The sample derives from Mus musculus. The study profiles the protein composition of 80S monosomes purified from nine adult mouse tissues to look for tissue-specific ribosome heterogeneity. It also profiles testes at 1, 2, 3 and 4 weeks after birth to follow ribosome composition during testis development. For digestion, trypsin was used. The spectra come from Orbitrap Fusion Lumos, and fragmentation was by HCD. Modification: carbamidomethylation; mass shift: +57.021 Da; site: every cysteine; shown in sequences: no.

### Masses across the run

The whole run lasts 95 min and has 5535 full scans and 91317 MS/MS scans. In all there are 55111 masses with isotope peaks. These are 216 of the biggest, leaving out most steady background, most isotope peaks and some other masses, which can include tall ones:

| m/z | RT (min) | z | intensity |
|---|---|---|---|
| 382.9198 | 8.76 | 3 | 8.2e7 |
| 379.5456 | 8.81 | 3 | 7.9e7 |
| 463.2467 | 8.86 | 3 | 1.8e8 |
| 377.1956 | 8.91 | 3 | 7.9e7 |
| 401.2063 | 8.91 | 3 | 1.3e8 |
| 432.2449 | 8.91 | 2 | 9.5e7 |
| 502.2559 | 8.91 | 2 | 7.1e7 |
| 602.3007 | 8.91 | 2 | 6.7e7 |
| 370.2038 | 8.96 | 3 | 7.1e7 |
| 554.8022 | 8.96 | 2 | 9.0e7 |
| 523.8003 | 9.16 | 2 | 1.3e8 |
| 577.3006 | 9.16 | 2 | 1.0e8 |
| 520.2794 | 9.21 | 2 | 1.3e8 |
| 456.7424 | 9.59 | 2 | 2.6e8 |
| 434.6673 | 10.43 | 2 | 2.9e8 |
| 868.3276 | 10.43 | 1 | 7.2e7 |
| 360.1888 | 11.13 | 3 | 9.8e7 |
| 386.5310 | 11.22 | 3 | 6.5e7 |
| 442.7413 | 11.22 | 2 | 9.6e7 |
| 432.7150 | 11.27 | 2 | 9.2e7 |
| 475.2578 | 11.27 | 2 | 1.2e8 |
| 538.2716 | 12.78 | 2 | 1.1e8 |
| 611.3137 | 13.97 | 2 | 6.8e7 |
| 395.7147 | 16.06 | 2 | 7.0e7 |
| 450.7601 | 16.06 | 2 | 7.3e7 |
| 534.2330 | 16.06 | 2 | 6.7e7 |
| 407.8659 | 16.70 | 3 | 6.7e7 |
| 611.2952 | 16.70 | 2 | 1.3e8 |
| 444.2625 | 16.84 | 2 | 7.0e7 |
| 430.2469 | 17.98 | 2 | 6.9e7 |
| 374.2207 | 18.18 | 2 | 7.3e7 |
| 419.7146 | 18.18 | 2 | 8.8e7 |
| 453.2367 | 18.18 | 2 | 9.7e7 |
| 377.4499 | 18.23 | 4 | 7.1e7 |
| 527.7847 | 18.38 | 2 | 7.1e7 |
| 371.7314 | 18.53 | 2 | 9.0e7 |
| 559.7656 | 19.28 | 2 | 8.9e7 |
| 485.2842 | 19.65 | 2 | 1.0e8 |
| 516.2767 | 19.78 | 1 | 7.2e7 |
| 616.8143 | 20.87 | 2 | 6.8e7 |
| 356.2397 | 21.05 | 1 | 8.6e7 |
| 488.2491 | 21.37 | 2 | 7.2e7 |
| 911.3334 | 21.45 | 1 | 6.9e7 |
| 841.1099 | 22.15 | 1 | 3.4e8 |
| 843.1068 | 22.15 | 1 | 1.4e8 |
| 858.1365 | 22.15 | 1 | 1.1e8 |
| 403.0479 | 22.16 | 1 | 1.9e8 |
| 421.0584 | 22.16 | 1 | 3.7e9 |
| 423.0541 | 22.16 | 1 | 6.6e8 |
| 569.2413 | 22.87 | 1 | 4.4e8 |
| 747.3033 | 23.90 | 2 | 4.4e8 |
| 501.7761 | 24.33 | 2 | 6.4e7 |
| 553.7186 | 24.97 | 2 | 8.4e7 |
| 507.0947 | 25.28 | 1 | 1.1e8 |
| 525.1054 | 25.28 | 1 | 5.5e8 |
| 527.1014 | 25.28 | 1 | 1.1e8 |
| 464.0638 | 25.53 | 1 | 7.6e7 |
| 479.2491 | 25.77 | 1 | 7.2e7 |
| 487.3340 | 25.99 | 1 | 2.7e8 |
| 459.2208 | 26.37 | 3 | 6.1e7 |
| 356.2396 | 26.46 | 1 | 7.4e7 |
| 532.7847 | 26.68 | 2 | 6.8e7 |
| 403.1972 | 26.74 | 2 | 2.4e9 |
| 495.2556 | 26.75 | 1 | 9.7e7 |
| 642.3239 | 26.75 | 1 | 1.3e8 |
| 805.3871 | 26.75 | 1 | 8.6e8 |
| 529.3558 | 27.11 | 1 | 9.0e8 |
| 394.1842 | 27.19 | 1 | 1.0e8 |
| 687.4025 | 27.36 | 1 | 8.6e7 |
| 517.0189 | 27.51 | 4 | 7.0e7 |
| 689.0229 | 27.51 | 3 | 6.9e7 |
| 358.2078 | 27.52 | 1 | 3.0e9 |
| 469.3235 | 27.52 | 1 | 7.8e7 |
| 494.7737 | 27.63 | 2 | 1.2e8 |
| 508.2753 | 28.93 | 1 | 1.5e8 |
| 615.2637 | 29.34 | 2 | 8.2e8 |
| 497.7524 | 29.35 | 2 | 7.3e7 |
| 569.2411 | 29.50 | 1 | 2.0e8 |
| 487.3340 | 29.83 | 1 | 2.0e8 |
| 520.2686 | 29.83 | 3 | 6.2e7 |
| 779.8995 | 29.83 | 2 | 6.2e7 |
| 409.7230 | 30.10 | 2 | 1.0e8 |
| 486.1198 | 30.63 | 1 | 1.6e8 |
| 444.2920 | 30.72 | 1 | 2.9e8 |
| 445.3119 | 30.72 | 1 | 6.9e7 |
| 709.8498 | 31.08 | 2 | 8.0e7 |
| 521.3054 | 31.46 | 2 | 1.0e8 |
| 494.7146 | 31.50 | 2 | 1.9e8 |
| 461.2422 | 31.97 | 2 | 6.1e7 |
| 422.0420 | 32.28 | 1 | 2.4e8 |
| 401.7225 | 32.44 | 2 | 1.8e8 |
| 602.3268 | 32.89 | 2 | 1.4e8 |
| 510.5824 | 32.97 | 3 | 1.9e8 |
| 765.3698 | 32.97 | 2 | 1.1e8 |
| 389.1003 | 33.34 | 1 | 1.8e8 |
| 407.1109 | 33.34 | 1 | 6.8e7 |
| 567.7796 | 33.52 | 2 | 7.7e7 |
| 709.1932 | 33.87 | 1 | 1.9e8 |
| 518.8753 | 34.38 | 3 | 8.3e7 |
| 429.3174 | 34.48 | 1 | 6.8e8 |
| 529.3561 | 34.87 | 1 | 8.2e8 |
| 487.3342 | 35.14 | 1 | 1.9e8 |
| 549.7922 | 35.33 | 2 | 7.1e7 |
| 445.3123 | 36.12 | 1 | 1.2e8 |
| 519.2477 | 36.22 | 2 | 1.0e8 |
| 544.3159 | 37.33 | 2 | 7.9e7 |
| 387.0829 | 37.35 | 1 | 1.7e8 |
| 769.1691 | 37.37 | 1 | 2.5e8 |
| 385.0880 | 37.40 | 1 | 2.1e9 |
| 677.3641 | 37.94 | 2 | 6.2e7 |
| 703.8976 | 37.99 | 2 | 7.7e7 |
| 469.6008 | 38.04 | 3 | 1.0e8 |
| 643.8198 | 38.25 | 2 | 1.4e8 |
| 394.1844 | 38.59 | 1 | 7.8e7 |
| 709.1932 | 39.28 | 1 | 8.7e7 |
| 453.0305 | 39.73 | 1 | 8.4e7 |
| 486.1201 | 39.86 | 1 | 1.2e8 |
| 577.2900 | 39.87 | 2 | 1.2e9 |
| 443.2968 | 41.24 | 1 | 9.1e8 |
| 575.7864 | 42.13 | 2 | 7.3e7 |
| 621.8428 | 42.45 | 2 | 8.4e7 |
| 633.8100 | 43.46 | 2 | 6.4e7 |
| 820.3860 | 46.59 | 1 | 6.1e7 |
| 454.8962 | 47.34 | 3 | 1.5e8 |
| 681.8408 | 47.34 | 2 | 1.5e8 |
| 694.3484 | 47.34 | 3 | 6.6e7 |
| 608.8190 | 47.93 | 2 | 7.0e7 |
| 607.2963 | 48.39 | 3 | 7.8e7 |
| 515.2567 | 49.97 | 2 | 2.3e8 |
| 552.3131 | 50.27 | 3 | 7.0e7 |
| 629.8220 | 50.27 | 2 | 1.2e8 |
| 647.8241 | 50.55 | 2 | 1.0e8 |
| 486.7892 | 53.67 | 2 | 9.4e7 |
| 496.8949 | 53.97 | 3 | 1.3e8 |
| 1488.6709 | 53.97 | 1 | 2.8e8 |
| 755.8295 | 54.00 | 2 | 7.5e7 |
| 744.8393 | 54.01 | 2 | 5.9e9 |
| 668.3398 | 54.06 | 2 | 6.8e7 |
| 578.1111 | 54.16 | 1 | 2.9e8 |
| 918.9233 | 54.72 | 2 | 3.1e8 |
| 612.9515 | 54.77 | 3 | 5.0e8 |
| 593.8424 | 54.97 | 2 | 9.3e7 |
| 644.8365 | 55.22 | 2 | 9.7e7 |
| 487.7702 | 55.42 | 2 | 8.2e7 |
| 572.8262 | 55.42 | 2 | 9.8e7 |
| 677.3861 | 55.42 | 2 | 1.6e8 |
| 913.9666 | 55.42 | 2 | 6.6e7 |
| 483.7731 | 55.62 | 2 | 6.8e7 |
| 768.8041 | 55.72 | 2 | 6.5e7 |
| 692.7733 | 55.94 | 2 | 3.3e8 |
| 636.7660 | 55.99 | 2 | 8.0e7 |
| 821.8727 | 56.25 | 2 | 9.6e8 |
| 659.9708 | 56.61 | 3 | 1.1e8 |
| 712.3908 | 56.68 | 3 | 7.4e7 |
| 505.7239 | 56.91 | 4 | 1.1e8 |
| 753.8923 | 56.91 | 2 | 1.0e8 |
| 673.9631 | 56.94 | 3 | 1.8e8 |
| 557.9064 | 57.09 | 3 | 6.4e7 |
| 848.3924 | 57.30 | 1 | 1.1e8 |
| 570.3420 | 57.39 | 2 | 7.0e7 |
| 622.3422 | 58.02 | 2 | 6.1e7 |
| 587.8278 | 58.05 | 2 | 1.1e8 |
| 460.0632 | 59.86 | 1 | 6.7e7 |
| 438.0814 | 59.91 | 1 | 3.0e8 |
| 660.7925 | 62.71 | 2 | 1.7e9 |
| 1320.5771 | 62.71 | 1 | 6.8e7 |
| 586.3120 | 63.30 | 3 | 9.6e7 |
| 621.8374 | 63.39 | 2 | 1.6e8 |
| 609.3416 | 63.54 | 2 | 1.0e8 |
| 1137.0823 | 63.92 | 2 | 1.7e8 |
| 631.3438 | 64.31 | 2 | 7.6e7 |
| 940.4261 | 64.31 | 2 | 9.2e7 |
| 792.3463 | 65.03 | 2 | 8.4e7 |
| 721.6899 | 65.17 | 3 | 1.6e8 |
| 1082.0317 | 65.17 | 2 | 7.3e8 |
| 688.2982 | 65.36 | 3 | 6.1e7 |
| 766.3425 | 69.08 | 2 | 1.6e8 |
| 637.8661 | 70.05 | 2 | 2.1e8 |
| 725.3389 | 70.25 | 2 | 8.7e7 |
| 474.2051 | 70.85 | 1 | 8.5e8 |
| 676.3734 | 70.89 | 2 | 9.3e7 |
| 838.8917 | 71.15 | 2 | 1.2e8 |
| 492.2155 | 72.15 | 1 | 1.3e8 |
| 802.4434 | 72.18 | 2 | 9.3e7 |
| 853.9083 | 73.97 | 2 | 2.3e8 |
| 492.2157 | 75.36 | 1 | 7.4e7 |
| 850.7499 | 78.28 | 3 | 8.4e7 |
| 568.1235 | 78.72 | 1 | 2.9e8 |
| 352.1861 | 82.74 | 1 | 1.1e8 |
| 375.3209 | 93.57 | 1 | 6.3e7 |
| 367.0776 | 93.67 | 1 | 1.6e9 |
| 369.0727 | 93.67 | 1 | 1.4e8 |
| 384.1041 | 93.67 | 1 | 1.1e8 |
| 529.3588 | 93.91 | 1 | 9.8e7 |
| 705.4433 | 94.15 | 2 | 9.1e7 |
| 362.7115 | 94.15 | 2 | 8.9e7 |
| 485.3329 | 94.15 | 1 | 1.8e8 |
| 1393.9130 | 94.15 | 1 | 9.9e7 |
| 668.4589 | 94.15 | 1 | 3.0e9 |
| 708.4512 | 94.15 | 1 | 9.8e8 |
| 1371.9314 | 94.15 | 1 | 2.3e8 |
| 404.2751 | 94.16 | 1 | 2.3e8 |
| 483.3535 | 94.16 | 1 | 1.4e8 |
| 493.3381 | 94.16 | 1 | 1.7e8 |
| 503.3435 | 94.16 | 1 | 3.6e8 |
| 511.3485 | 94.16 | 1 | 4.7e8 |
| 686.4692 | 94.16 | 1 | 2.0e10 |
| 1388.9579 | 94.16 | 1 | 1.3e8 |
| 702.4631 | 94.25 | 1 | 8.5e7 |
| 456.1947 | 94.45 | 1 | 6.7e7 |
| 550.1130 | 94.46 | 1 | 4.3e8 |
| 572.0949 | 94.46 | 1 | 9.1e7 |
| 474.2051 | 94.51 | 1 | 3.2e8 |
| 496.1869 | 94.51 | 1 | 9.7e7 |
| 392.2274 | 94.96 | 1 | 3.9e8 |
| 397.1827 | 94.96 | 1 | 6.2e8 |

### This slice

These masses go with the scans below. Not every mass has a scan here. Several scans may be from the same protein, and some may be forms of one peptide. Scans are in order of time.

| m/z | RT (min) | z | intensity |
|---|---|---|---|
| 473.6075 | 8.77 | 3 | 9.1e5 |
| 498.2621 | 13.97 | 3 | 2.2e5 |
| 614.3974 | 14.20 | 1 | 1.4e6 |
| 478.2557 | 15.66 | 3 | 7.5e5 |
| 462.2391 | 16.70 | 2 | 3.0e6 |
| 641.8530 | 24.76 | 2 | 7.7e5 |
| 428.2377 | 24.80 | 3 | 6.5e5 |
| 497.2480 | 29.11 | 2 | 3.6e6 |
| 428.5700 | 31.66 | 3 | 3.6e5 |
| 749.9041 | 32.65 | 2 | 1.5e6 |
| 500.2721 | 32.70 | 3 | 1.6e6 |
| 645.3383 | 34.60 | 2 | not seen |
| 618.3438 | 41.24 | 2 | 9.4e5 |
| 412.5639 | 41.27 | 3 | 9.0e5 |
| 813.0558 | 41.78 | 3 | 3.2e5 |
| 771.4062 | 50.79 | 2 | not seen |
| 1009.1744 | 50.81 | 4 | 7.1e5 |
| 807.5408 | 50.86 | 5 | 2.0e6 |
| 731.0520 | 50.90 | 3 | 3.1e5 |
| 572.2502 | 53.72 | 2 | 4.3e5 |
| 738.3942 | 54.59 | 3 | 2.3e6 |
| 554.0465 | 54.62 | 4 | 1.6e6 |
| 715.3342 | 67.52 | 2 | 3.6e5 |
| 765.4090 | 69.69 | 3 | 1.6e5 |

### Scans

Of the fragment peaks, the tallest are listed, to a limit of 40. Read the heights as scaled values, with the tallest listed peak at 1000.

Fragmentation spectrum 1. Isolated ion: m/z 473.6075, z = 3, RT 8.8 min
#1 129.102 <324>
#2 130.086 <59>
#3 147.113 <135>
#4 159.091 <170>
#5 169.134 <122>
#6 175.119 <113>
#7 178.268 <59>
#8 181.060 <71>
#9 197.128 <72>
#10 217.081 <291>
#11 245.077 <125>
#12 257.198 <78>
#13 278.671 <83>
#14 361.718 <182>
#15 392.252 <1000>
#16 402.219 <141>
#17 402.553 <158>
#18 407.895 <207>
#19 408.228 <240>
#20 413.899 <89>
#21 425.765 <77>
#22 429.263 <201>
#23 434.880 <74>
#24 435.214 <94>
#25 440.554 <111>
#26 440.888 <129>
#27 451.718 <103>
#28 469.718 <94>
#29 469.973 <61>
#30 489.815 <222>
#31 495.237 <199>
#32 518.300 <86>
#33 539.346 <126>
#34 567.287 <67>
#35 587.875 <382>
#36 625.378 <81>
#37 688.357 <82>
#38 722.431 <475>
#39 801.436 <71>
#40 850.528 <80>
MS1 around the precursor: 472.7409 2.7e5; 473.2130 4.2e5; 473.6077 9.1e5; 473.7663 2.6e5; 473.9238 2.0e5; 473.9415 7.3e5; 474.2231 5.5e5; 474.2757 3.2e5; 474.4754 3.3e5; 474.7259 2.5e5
ID: DEPVKKPPQKPR 99%
Peak annotations: 175.12 is y1+ +R | 625.38 is y5+ | 722.43 is y6+ +P | 361.72 is y6++ | 850.53 is y7+ +K | 425.77 is y7++ | 489.82 is y8++ +K | 539.35 is y9++ +V | 587.88 is y10++ +P | 392.25 is y10+++ | 245.08 is b2+ +DE | 217.08 is a2+

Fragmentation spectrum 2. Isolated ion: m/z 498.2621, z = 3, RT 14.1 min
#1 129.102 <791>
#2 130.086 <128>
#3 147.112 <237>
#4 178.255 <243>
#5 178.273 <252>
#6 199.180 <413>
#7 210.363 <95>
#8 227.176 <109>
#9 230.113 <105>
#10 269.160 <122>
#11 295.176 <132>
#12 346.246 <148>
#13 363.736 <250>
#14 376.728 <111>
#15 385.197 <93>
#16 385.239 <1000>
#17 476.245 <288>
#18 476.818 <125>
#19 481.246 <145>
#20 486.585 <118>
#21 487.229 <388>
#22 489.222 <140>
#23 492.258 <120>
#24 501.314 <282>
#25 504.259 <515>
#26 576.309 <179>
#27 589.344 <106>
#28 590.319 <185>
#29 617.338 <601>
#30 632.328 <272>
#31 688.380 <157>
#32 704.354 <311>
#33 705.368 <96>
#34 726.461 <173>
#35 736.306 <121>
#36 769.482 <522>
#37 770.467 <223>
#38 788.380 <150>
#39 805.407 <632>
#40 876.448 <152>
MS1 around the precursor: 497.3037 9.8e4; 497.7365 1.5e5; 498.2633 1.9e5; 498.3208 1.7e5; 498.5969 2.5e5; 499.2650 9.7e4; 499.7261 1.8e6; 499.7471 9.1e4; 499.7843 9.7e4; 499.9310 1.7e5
ID: KGFGNIATNEDAKK 99%
Peak annotations: 147.11 is y1+ +K | 346.25 is y3+ +AK | 590.32 is y5+ +ED | 704.35 is y6+ +N | 805.41 is y7+ +T | 876.45 is y8+ +A | 504.26 is b5+ | 617.34 is b6+ +I | 688.38 is b7+ +A | 129.10 is y1-H2O+ | 130.09 is y1-NH3+ | 788.38 is y7-NH3+ | 487.23 is b5-NH3+ | 589.34 is a6+ | 492.26 is precursor-H2O+++

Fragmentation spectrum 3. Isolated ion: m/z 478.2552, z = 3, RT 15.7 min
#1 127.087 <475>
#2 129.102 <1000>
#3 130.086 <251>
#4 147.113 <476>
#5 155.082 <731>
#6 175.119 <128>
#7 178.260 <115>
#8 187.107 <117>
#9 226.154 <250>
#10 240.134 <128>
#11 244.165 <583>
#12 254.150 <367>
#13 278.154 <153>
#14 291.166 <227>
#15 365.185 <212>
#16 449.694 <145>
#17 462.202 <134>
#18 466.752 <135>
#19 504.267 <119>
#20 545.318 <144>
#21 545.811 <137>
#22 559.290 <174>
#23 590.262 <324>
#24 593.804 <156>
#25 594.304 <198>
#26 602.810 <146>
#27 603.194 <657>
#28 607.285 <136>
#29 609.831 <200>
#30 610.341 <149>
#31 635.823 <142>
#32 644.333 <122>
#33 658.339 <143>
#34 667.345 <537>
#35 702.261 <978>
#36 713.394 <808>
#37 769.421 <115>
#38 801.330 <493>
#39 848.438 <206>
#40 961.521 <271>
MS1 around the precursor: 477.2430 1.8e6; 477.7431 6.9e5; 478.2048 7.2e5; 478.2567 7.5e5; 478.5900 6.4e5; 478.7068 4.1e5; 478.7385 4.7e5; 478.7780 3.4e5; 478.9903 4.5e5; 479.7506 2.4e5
ID: VDEKLESKDIEK 99%
Peak annotations: 147.11 is y1+ +K | 504.27 is y4+ +DIE | 848.44 is y7+ +ESK | 961.52 is y8+ +L | 609.83 is y10++ +EK | 667.35 is y11++ +D | 129.10 is y1-H2O+ | 130.09 is y1-NH3+ | 658.34 is y11-H2O++ | 187.11 is a2+

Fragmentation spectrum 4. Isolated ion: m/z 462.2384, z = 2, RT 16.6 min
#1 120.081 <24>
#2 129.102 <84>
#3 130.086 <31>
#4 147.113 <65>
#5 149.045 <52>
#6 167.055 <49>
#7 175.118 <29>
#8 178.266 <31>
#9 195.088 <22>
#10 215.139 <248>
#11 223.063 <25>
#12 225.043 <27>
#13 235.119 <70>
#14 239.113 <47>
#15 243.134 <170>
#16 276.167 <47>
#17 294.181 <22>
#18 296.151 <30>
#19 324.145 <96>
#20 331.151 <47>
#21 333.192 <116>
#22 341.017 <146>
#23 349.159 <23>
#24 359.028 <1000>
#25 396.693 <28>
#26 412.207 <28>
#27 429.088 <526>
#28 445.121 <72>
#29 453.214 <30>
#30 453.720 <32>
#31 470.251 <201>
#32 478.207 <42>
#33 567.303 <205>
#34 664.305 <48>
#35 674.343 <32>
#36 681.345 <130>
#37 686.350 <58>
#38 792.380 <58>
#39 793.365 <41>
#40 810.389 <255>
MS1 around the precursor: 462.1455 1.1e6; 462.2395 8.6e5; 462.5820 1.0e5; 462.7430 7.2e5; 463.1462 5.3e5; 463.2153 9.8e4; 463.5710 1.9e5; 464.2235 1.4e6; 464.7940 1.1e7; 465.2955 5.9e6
ID: IENPHWK 99%
Peak annotations: 147.11 is y1+ +K | 333.19 is y2+ +W | 470.25 is y3+ +H | 567.30 is y4+ +P | 681.35 is y5+ +N | 810.39 is y6+ +E | 243.13 is b2+ +IE | 296.15 is b5++ +NPH | 129.10 is y1-H2O+ | 130.09 is y1-NH3+ | 792.38 is y6-H2O+ | 793.37 is y6-NH3+ | 396.69 is y6-H2O++ | 215.14 is a2+ | 349.16 is int NPH | 478.21 is int ENPH

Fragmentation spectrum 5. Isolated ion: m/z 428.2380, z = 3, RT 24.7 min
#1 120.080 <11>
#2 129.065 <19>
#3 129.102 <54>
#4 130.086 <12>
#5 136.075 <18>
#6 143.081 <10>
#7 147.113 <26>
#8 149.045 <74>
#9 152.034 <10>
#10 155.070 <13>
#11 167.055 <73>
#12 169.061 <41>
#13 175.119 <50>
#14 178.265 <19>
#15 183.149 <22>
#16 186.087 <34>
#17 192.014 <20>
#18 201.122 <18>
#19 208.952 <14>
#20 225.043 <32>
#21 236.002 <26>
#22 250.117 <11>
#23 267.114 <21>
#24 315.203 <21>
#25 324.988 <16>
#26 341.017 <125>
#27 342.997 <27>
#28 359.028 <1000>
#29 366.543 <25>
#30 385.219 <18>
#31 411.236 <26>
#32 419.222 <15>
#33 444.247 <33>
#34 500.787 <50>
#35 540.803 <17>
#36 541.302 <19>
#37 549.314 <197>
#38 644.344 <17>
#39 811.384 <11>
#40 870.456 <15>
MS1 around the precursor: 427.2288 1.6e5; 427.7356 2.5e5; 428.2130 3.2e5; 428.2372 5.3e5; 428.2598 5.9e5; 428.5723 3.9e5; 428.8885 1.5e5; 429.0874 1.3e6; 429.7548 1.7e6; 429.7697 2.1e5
ID: GQPLSRPFPQR 99%
Peak annotations: 175.12 is y1+ +R | 444.25 is y7++ | 500.79 is y8++ +L | 549.31 is y9++ +P | 366.54 is y9+++ | 186.09 is b2+ +GQ | 870.46 is y7-NH3+ | 540.80 is y9-NH3++ | 169.06 is b2-NH3+ | 120.08 is imm(F) | 541.30 is y9-NH3++ 13C

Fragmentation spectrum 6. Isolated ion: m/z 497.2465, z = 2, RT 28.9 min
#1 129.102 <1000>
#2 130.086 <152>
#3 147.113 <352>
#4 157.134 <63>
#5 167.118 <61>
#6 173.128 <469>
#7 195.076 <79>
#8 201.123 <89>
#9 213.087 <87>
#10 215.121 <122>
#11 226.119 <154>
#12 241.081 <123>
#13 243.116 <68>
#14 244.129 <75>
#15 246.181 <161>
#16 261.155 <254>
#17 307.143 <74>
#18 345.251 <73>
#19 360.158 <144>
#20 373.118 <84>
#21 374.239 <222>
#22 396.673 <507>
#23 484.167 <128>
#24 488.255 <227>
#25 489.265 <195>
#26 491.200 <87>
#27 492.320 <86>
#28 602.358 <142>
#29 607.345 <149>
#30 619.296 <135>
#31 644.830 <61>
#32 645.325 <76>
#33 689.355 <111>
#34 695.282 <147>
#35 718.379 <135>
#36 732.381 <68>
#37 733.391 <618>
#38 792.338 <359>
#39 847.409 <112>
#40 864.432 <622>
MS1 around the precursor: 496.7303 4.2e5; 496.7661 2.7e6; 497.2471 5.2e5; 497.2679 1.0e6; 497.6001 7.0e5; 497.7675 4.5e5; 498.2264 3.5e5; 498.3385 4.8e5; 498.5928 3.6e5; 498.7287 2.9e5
ID: EEQDFVVK 99%
Peak annotations: 147.11 is y1+ +K | 246.18 is y2+ +V | 345.25 is y3+ +V | 492.32 is y4+ +F | 607.35 is y5+ +D | 129.10 is y1-H2O+ | 130.09 is y1-NH3+ | 718.38 is y6-NH3+ | 847.41 is y7-NH3+ | 241.08 is b2-H2O+ | 484.17 is b4-H2O+
Likely interfering peptide: KMMLDLNK, 2+, precursor 496.77. Ions: 261.16 is y2+ | 374.24 is y3+ | 489.27 is y4+ | 619.30 is b5+ | 732.38 is b6+ | 733.39 is y6+ | 864.43 is y7+

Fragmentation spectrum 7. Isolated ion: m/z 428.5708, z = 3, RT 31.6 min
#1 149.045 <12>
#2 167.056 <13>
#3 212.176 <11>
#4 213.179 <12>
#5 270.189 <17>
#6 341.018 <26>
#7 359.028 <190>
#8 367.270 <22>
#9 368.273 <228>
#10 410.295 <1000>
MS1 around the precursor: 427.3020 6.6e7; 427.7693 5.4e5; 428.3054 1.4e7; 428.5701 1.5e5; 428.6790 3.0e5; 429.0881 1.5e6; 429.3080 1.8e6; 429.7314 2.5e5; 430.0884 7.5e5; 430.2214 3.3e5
ID: VIEGSFVYKGGK 60% or something unlisted 40%
Peak annotations: -

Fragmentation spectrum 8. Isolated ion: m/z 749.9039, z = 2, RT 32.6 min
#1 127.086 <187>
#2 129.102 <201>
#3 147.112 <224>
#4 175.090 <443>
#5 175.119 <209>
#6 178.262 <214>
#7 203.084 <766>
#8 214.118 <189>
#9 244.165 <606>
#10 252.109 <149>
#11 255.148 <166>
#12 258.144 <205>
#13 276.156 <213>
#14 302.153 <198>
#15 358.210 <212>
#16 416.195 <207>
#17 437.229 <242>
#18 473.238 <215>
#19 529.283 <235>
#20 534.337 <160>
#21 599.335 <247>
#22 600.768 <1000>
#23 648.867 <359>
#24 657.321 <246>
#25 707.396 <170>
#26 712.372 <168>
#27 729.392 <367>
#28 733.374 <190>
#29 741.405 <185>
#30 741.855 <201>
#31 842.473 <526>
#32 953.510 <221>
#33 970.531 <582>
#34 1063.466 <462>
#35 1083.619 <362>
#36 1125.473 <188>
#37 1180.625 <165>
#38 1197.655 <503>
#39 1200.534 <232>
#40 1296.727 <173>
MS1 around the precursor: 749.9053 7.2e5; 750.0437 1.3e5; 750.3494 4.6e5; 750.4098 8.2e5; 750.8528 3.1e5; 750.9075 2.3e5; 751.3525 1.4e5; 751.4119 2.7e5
ID: AMVNLQIQKDNPK 99%
Peak annotations: 147.11 is y1+ +K | 244.17 is y2+ +P | 358.21 is y3+ +N | 473.24 is y4+ +D | 729.39 is y6+ +QK | 842.47 is y7+ +I | 970.53 is y8+ +Q | 1083.62 is y9+ +L | 1197.66 is y10+ +N | 599.34 is y10++ | 1296.73 is y11+ +V | 648.87 is y11++ | 203.08 is b2+ +AM | 302.15 is b3+ +V | 416.20 is b4+ +N | 529.28 is b5+ +L | 129.10 is y1-H2O+ | 712.37 is y6-NH3+ | 953.51 is y8-NH3+ | 1180.63 is y10-NH3+ | 175.09 is a2+ | 741.41 is precursor-NH3++ | 214.12 is int VN

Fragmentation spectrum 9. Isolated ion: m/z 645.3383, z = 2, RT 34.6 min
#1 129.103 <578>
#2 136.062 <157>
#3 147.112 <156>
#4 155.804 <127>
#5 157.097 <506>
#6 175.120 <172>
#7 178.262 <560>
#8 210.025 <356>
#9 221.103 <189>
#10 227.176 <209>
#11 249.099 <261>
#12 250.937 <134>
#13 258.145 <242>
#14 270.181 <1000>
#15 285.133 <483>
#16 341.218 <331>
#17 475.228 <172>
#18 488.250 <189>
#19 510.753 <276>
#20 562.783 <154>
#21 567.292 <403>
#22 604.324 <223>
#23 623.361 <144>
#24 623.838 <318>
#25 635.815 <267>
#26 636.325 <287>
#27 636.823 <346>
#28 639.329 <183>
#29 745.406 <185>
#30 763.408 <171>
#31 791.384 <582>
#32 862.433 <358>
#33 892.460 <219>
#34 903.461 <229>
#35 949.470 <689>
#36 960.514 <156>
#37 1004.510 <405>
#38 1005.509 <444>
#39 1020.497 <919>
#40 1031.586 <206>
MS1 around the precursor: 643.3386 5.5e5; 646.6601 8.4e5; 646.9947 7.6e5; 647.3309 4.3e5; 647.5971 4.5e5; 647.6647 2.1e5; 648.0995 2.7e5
ID: [+43.0058]-LLASAGSNKEEK 80% or something unlisted 20%
Peak annotations: 147.11 is y1+ +K | 791.38 is y7+ | 862.43 is y8+ +A | 949.47 is y9+ +S | 475.23 is y9++ | 1020.50 is y10+ +A | 510.75 is y10++ | 567.29 is y11++ +L | 157.10 is b1+ +[+43.0058]-L | 270.18 is b2+ +L | 341.22 is b3+ +A | 258.15 is y2-H2O+ | 129.10 is a1+ | 636.33 is precursor-H2O++ | 636.82 is precursor-NH3++

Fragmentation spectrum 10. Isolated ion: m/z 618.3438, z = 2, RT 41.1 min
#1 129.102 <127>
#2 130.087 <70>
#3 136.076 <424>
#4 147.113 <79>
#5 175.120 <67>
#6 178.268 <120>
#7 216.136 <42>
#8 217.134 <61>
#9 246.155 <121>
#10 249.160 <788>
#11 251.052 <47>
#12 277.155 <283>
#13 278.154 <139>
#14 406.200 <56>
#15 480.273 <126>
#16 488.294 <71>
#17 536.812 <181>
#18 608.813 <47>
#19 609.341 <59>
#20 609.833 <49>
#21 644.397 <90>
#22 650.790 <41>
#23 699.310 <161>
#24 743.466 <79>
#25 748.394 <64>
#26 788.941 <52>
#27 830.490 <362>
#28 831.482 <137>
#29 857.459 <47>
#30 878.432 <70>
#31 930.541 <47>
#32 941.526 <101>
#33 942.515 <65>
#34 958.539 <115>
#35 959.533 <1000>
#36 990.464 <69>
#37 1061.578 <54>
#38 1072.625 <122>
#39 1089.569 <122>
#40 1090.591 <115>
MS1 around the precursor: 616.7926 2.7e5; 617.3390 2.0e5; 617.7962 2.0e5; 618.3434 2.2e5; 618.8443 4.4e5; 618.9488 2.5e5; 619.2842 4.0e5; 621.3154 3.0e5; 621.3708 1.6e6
ID: YLESVRPLMK 99%
Peak annotations: 147.11 is y1+ +K | 278.15 is y2+ +M | 488.29 is y4+ +PL | 644.40 is y5+ +R | 743.47 is y6+ +V | 830.49 is y7+ +S | 959.53 is y8+ +E | 480.27 is y8++ | 1072.63 is y9+ +L | 536.81 is y9++ | 277.16 is b2+ +YL | 406.20 is b3+ +E | 748.39 is b6+ +SVR | 958.54 is b8+ +PL | 1089.57 is b9+ +M | 129.10 is y1-H2O+ | 130.09 is y1-NH3+ | 942.52 is y8-NH3+ | 941.53 is b8-NH3+ | 249.16 is a2+ | 930.54 is a8+ | 1061.58 is a9+ | 609.34 is precursor-H2O++ | 609.83 is precursor-NH3++ | 136.08 is imm(Y)

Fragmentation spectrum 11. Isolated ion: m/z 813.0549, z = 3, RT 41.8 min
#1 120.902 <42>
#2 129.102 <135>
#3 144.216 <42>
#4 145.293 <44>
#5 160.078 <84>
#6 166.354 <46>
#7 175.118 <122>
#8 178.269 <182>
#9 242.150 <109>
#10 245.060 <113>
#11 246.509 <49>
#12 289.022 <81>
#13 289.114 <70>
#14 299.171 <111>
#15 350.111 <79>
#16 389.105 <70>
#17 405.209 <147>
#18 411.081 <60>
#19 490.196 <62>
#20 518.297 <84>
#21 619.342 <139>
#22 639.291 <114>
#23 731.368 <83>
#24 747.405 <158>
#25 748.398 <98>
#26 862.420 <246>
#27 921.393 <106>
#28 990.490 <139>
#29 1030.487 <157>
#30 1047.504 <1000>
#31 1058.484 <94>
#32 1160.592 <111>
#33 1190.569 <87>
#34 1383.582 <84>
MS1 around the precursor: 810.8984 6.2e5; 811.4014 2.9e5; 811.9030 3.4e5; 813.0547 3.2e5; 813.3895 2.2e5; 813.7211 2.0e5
ID: MTQEKLEESNSIGQDQTLTER 99%
Peak annotations: 175.12 is y1+ +R | 405.21 is y3+ +TE | 518.30 is y4+ +L | 619.34 is y5+ +T | 747.41 is y6+ +Q | 862.42 is y7+ +D | 990.49 is y8+ +Q | 1047.50 is y9+ +G | 1160.59 is y10+ +I | 490.20 is b4+ | 731.37 is b6+ +KL | 639.29 is b11++ | 1030.49 is y9-NH3+ | 1058.48 is b9-H2O+ | 289.11 is int SNS | 299.17 is int IGQ

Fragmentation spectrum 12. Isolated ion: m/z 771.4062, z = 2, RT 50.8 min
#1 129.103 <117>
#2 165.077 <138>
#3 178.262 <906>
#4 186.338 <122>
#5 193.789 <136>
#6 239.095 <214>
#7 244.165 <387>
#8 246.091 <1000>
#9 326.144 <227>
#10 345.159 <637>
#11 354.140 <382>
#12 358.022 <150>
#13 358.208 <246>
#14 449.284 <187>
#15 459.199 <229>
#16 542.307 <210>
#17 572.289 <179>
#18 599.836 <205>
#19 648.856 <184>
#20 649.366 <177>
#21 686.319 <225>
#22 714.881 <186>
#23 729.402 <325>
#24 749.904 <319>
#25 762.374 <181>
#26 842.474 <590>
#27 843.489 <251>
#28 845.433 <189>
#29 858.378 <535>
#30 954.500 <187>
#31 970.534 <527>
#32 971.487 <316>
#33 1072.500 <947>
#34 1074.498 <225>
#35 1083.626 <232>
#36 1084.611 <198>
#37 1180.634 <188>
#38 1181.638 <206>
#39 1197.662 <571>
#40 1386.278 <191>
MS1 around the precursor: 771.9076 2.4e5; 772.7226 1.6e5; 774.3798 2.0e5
Relative to scan 8, this peptide measures about 43.00 Da heavier. The peaks in common include that scan's y2+, y3+, y6+, y7+, y8+, y9+, y10+ and y11++. Moved by the same mass: that scan's b2+ to 246.09, b3+ to 345.16, b4+ to 459.20, b5+ to 572.29.
ID: [+43.0058]-AMVNLQIQKDNPK 85% or something unlisted 15%
Peak annotations: 244.17 is y2+ +PK | 358.21 is y3+ +N | 729.40 is y6+ +QKD | 842.47 is y7+ +I | 970.53 is y8+ +Q | 1083.63 is y9+ +L | 542.31 is y9++ | 1197.66 is y10+ +N | 648.86 is y11++ +V | 246.09 is b2+ +[+43.0058]-AM | 345.16 is b3+ +V | 459.20 is b4+ +N | 572.29 is b5+ +L | 129.10 is y1-H2O+ | 1180.63 is y10-NH3+ | 1181.64 is y10-NH3+ 13C

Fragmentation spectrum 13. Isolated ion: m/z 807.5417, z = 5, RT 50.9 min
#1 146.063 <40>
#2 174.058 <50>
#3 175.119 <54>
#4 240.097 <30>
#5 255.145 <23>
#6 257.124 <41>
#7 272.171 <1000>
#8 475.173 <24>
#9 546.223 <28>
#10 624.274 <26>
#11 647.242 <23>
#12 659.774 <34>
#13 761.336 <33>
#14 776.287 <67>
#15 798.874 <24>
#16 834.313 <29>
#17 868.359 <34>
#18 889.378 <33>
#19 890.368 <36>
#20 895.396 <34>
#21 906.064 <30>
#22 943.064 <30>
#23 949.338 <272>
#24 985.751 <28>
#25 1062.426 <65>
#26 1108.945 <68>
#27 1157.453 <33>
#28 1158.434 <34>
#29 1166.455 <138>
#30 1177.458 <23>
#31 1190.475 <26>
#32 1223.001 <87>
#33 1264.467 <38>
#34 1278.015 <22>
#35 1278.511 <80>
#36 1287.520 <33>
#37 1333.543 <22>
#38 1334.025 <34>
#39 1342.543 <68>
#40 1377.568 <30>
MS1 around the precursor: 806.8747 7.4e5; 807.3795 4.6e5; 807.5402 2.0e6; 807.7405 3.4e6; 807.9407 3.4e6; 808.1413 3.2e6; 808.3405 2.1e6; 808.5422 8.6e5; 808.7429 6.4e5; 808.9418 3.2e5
ID: [+42.0106]-MEKDCQDIQQLDSEENDHQLSGDDEHGSHVQDPR 90%
Peak annotations: 175.12 is y1+ +R | 272.17 is y2+ +P | 868.36 is y23+++ | 174.06 is b1+ +[+42.0106]-M | 546.22 is b4+ +EKD | 834.31 is b6+ +CQ | 949.34 is b7+ +D | 475.17 is b7++ | 1062.43 is b8+ +I | 1190.48 is b9+ +Q | 659.77 is b10++ +Q | 255.15 is y2-NH3+ | 146.06 is a1+ | 257.12 is int QQ

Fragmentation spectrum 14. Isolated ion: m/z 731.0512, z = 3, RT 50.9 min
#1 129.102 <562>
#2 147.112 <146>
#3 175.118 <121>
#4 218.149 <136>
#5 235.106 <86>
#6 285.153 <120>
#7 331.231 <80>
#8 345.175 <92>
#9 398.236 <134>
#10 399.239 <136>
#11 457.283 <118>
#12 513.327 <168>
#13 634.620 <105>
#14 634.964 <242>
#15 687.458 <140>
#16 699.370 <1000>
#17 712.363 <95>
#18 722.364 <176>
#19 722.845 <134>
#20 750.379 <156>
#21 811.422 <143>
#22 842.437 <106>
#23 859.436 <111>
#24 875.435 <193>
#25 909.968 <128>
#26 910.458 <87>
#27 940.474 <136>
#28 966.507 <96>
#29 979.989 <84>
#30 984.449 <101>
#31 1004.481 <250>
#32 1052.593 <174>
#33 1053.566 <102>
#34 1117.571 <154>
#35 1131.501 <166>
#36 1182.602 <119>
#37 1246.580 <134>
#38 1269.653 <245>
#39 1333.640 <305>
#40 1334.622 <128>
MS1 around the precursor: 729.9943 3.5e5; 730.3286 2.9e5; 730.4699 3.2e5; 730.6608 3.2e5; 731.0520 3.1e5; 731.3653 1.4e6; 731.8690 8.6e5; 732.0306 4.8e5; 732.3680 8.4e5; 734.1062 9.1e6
ID: MKNPFAHLAEPLDAAQPGKR 90%
Peak annotations: 175.12 is y1+ +R | 457.28 is y4+ +PGK | 842.44 is y8+ | 1052.59 is y10+ +PL | 966.51 is y18++ | 345.18 is b6++ | 859.44 is b16-NH3++
Likely interfering peptide: KSEIEYYAM[+15.9949]LAK, 2+, precursor 731.37. Ions: 147.11 is y1+ | 218.15 is y2+ | 331.23 is y3+ | 712.36 is y6+ | 875.44 is y7+ | 1131.50 is b9+

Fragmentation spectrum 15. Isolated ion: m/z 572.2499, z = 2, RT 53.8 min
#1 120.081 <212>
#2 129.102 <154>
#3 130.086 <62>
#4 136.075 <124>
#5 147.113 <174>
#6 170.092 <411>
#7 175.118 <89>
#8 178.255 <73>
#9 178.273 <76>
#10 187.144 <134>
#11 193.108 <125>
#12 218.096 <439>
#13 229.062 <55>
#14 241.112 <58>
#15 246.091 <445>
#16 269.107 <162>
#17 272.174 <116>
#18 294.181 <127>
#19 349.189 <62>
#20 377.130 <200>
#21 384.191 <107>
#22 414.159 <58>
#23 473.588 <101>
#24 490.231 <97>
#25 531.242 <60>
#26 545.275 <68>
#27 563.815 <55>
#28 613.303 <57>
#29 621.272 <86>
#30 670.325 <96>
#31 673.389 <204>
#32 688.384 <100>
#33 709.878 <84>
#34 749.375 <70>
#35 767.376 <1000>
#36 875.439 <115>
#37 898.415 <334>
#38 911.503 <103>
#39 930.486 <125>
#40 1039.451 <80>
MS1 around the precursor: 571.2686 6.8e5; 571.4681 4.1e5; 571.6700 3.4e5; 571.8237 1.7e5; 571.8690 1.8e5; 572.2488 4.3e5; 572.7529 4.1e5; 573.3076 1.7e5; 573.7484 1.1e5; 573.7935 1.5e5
ID: NMMPSSFAMK 99%
Peak annotations: 147.11 is y1+ +K | 349.19 is y3+ +AM | 670.33 is y6+ +SSF | 767.38 is y7+ +P | 384.19 is y7++ | 898.42 is y8+ +M | 246.09 is b2+ +NM | 377.13 is b3+ +M | 129.10 is y1-H2O+ | 130.09 is y1-NH3+ | 229.06 is b2-NH3+ | 218.10 is a2+ | 490.23 is int PSSFA | 621.27 is int PSSFAM | 120.08 is imm(F)

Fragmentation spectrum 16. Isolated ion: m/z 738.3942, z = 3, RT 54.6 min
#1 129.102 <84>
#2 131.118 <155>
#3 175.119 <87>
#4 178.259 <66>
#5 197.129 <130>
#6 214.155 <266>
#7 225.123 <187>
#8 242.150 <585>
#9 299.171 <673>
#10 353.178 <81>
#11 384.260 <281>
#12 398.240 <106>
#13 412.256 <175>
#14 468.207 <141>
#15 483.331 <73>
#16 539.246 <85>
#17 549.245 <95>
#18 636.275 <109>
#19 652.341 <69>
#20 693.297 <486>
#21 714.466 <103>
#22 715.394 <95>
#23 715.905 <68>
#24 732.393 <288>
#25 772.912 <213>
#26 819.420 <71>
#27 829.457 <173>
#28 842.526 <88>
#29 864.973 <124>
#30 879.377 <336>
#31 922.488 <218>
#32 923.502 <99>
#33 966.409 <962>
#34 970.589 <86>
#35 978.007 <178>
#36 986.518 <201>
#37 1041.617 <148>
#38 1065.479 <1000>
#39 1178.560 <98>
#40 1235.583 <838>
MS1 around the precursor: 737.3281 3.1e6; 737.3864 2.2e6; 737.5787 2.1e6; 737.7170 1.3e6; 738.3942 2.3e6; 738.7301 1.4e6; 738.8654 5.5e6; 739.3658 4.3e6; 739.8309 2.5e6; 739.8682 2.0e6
ID: QIQDAIDMEKAQQALVQKR 99%
Peak annotations: 175.12 is y1+ +R | 714.47 is y6+ | 842.53 is y7+ +Q | 970.59 is y8+ +Q | 1041.62 is y9+ +A | 715.39 is y12++ +MEK | 772.91 is y13++ +D | 829.46 is y14++ +I | 864.97 is y15++ +A | 922.49 is y16++ +D | 986.52 is y17++ +Q | 242.15 is b2+ +QI | 978.01 is y17-NH3++ | 225.12 is b2-NH3+ | 353.18 is b3-NH3+ | 468.21 is b4-NH3+ | 539.25 is b5-NH3+ | 214.16 is a2+ | 732.39 is precursor-H2O+++ | 412.26 is int QALV

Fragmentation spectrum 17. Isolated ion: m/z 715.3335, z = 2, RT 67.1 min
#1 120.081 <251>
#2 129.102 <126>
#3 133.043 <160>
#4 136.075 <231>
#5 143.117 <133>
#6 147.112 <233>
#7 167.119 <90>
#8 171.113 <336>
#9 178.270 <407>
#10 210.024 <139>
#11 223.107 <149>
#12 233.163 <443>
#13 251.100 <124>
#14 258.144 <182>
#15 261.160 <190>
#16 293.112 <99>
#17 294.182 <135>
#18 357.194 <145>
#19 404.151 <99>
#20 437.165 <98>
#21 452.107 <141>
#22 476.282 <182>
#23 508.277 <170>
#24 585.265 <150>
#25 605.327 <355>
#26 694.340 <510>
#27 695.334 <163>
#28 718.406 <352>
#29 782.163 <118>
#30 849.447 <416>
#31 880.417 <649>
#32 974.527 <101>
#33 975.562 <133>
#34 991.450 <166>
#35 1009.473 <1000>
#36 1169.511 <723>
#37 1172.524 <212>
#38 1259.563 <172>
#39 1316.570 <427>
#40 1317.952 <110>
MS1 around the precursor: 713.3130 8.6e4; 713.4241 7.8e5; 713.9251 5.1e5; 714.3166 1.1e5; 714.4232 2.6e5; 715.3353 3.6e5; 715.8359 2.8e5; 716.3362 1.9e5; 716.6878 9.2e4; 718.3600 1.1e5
ID: IGSYEWGEDFVK 98%
Peak annotations: 147.11 is y1+ +K | 508.28 is y4+ +DFV | 694.34 is y6+ +GE | 880.42 is y7+ +W | 1172.52 is y9+ +YE | 1259.56 is y10+ +S | 1316.57 is y11+ +G | 171.11 is b2+ +IG | 258.14 is b3+ +S | 129.10 is y1-H2O+ | 991.45 is y8-H2O+ | 143.12 is a2+ | 223.11 is int SY-CO | 251.10 is int SY | 293.11 is int YE | 437.17 is int GSYE | 120.08 is imm(F) | 136.08 is imm(Y)

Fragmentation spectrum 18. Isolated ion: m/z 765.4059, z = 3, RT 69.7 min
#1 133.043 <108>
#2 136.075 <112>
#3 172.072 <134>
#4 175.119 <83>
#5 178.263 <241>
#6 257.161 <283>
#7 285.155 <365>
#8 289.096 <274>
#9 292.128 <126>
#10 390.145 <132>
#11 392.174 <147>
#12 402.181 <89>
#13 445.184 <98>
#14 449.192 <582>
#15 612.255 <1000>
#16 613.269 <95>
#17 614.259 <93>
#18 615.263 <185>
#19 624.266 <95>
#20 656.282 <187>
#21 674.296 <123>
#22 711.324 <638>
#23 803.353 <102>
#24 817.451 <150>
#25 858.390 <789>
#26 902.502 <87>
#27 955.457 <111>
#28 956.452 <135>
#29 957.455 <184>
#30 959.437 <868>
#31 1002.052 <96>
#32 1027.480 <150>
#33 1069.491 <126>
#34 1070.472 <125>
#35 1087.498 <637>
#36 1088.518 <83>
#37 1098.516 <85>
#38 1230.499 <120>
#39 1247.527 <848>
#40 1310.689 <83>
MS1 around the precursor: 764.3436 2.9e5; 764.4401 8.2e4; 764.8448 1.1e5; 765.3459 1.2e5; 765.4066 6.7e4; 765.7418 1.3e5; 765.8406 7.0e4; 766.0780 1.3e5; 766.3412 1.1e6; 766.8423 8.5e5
ID: YQQAGLPLIVLAGKEYGSGSSR 90%
Peak annotations: 175.12 is y1+ +R | 1027.48 is y10+ | 1098.52 is y11+ +A | 817.45 is y16++ | 902.50 is y18++ +GL | 1002.05 is y20++ +QA | 292.13 is b2+ +YQ | 402.18 is b3-H2O+ | 136.08 is imm(Y)

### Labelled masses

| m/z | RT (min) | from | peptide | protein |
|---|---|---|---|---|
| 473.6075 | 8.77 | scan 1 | DEPVKKPPQKPR | Nemf |
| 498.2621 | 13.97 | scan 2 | KGFGNIATNEDAKK | Fgb |
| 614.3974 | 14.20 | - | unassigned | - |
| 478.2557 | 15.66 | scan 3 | VDEKLESKDIEK | Nemf |
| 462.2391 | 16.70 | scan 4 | IENPHWK | Asgr2 |
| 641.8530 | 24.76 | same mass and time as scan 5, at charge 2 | GQPLSRPFPQR | Asgr2 |
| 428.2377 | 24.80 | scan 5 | GQPLSRPFPQR | Asgr2 |
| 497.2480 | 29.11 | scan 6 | EEQDFVVK | Asgr2 |
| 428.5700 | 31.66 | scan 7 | VIEGSFVYKGGK (uncertain) | Gdi2, if the peptide is right |
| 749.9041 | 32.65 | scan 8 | AMVNLQIQKDNPK | Cisd1 |
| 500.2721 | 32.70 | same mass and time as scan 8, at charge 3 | AMVNLQIQKDNPK | Cisd1 |
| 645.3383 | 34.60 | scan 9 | [+43.0058]-LLASAGSNKEEK (uncertain) | Nemf, if the peptide is right |
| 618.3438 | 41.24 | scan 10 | YLESVRPLMK | Cpt1a |
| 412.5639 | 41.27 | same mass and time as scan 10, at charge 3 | YLESVRPLMK | Cpt1a |
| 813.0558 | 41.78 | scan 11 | MTQEKLEESNSIGQDQTLTER | Srpk1 |
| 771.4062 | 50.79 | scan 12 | [+43.0058]-AMVNLQIQKDNPK | Cisd1 |
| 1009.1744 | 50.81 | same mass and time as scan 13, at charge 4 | [+42.0106]-MEKDCQDIQQLDSEENDHQLSGDDEHGSHVQDPR | Asgr2 |
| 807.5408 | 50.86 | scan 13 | [+42.0106]-MEKDCQDIQQLDSEENDHQLSGDDEHGSHVQDPR | Asgr2 |
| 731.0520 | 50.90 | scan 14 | MKNPFAHLAEPLDAAQPGKR | Aco1 |
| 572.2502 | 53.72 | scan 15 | NMMPSSFAMK | Nemf |
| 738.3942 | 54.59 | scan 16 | QIQDAIDMEKAQQALVQKR | Atp5pb |
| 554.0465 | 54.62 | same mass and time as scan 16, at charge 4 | QIQDAIDMEKAQQALVQKR | Atp5pb |
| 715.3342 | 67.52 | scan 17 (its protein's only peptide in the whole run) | IGSYEWGEDFVK | Naaladl2 (rests on one peptide) |
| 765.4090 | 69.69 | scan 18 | YQQAGLPLIVLAGKEYGSGSSR | Aco1 |

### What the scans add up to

- Scans 1, 3 and 15: 3 peptides of Ribosome quality control complex subunit NEMF (Nemf, Q8CCP0). These scans cover residues 68-77, 213-224 and 908-919 of its 1064 residues. Scan 9 may belong here too.
- Scans 4, 5, 6 and 13: 4 peptides of Asialoglycoprotein receptor 2 (Asgr2, P24721). These scans cover residues 1-52 and 212-219 of its 301 residues.
- Scans 14 and 18: 2 peptides of Cytoplasmic aconitate hydratase (Aco1, P28271). These scans cover residues 1-20 and 759-780 of its 889 residues.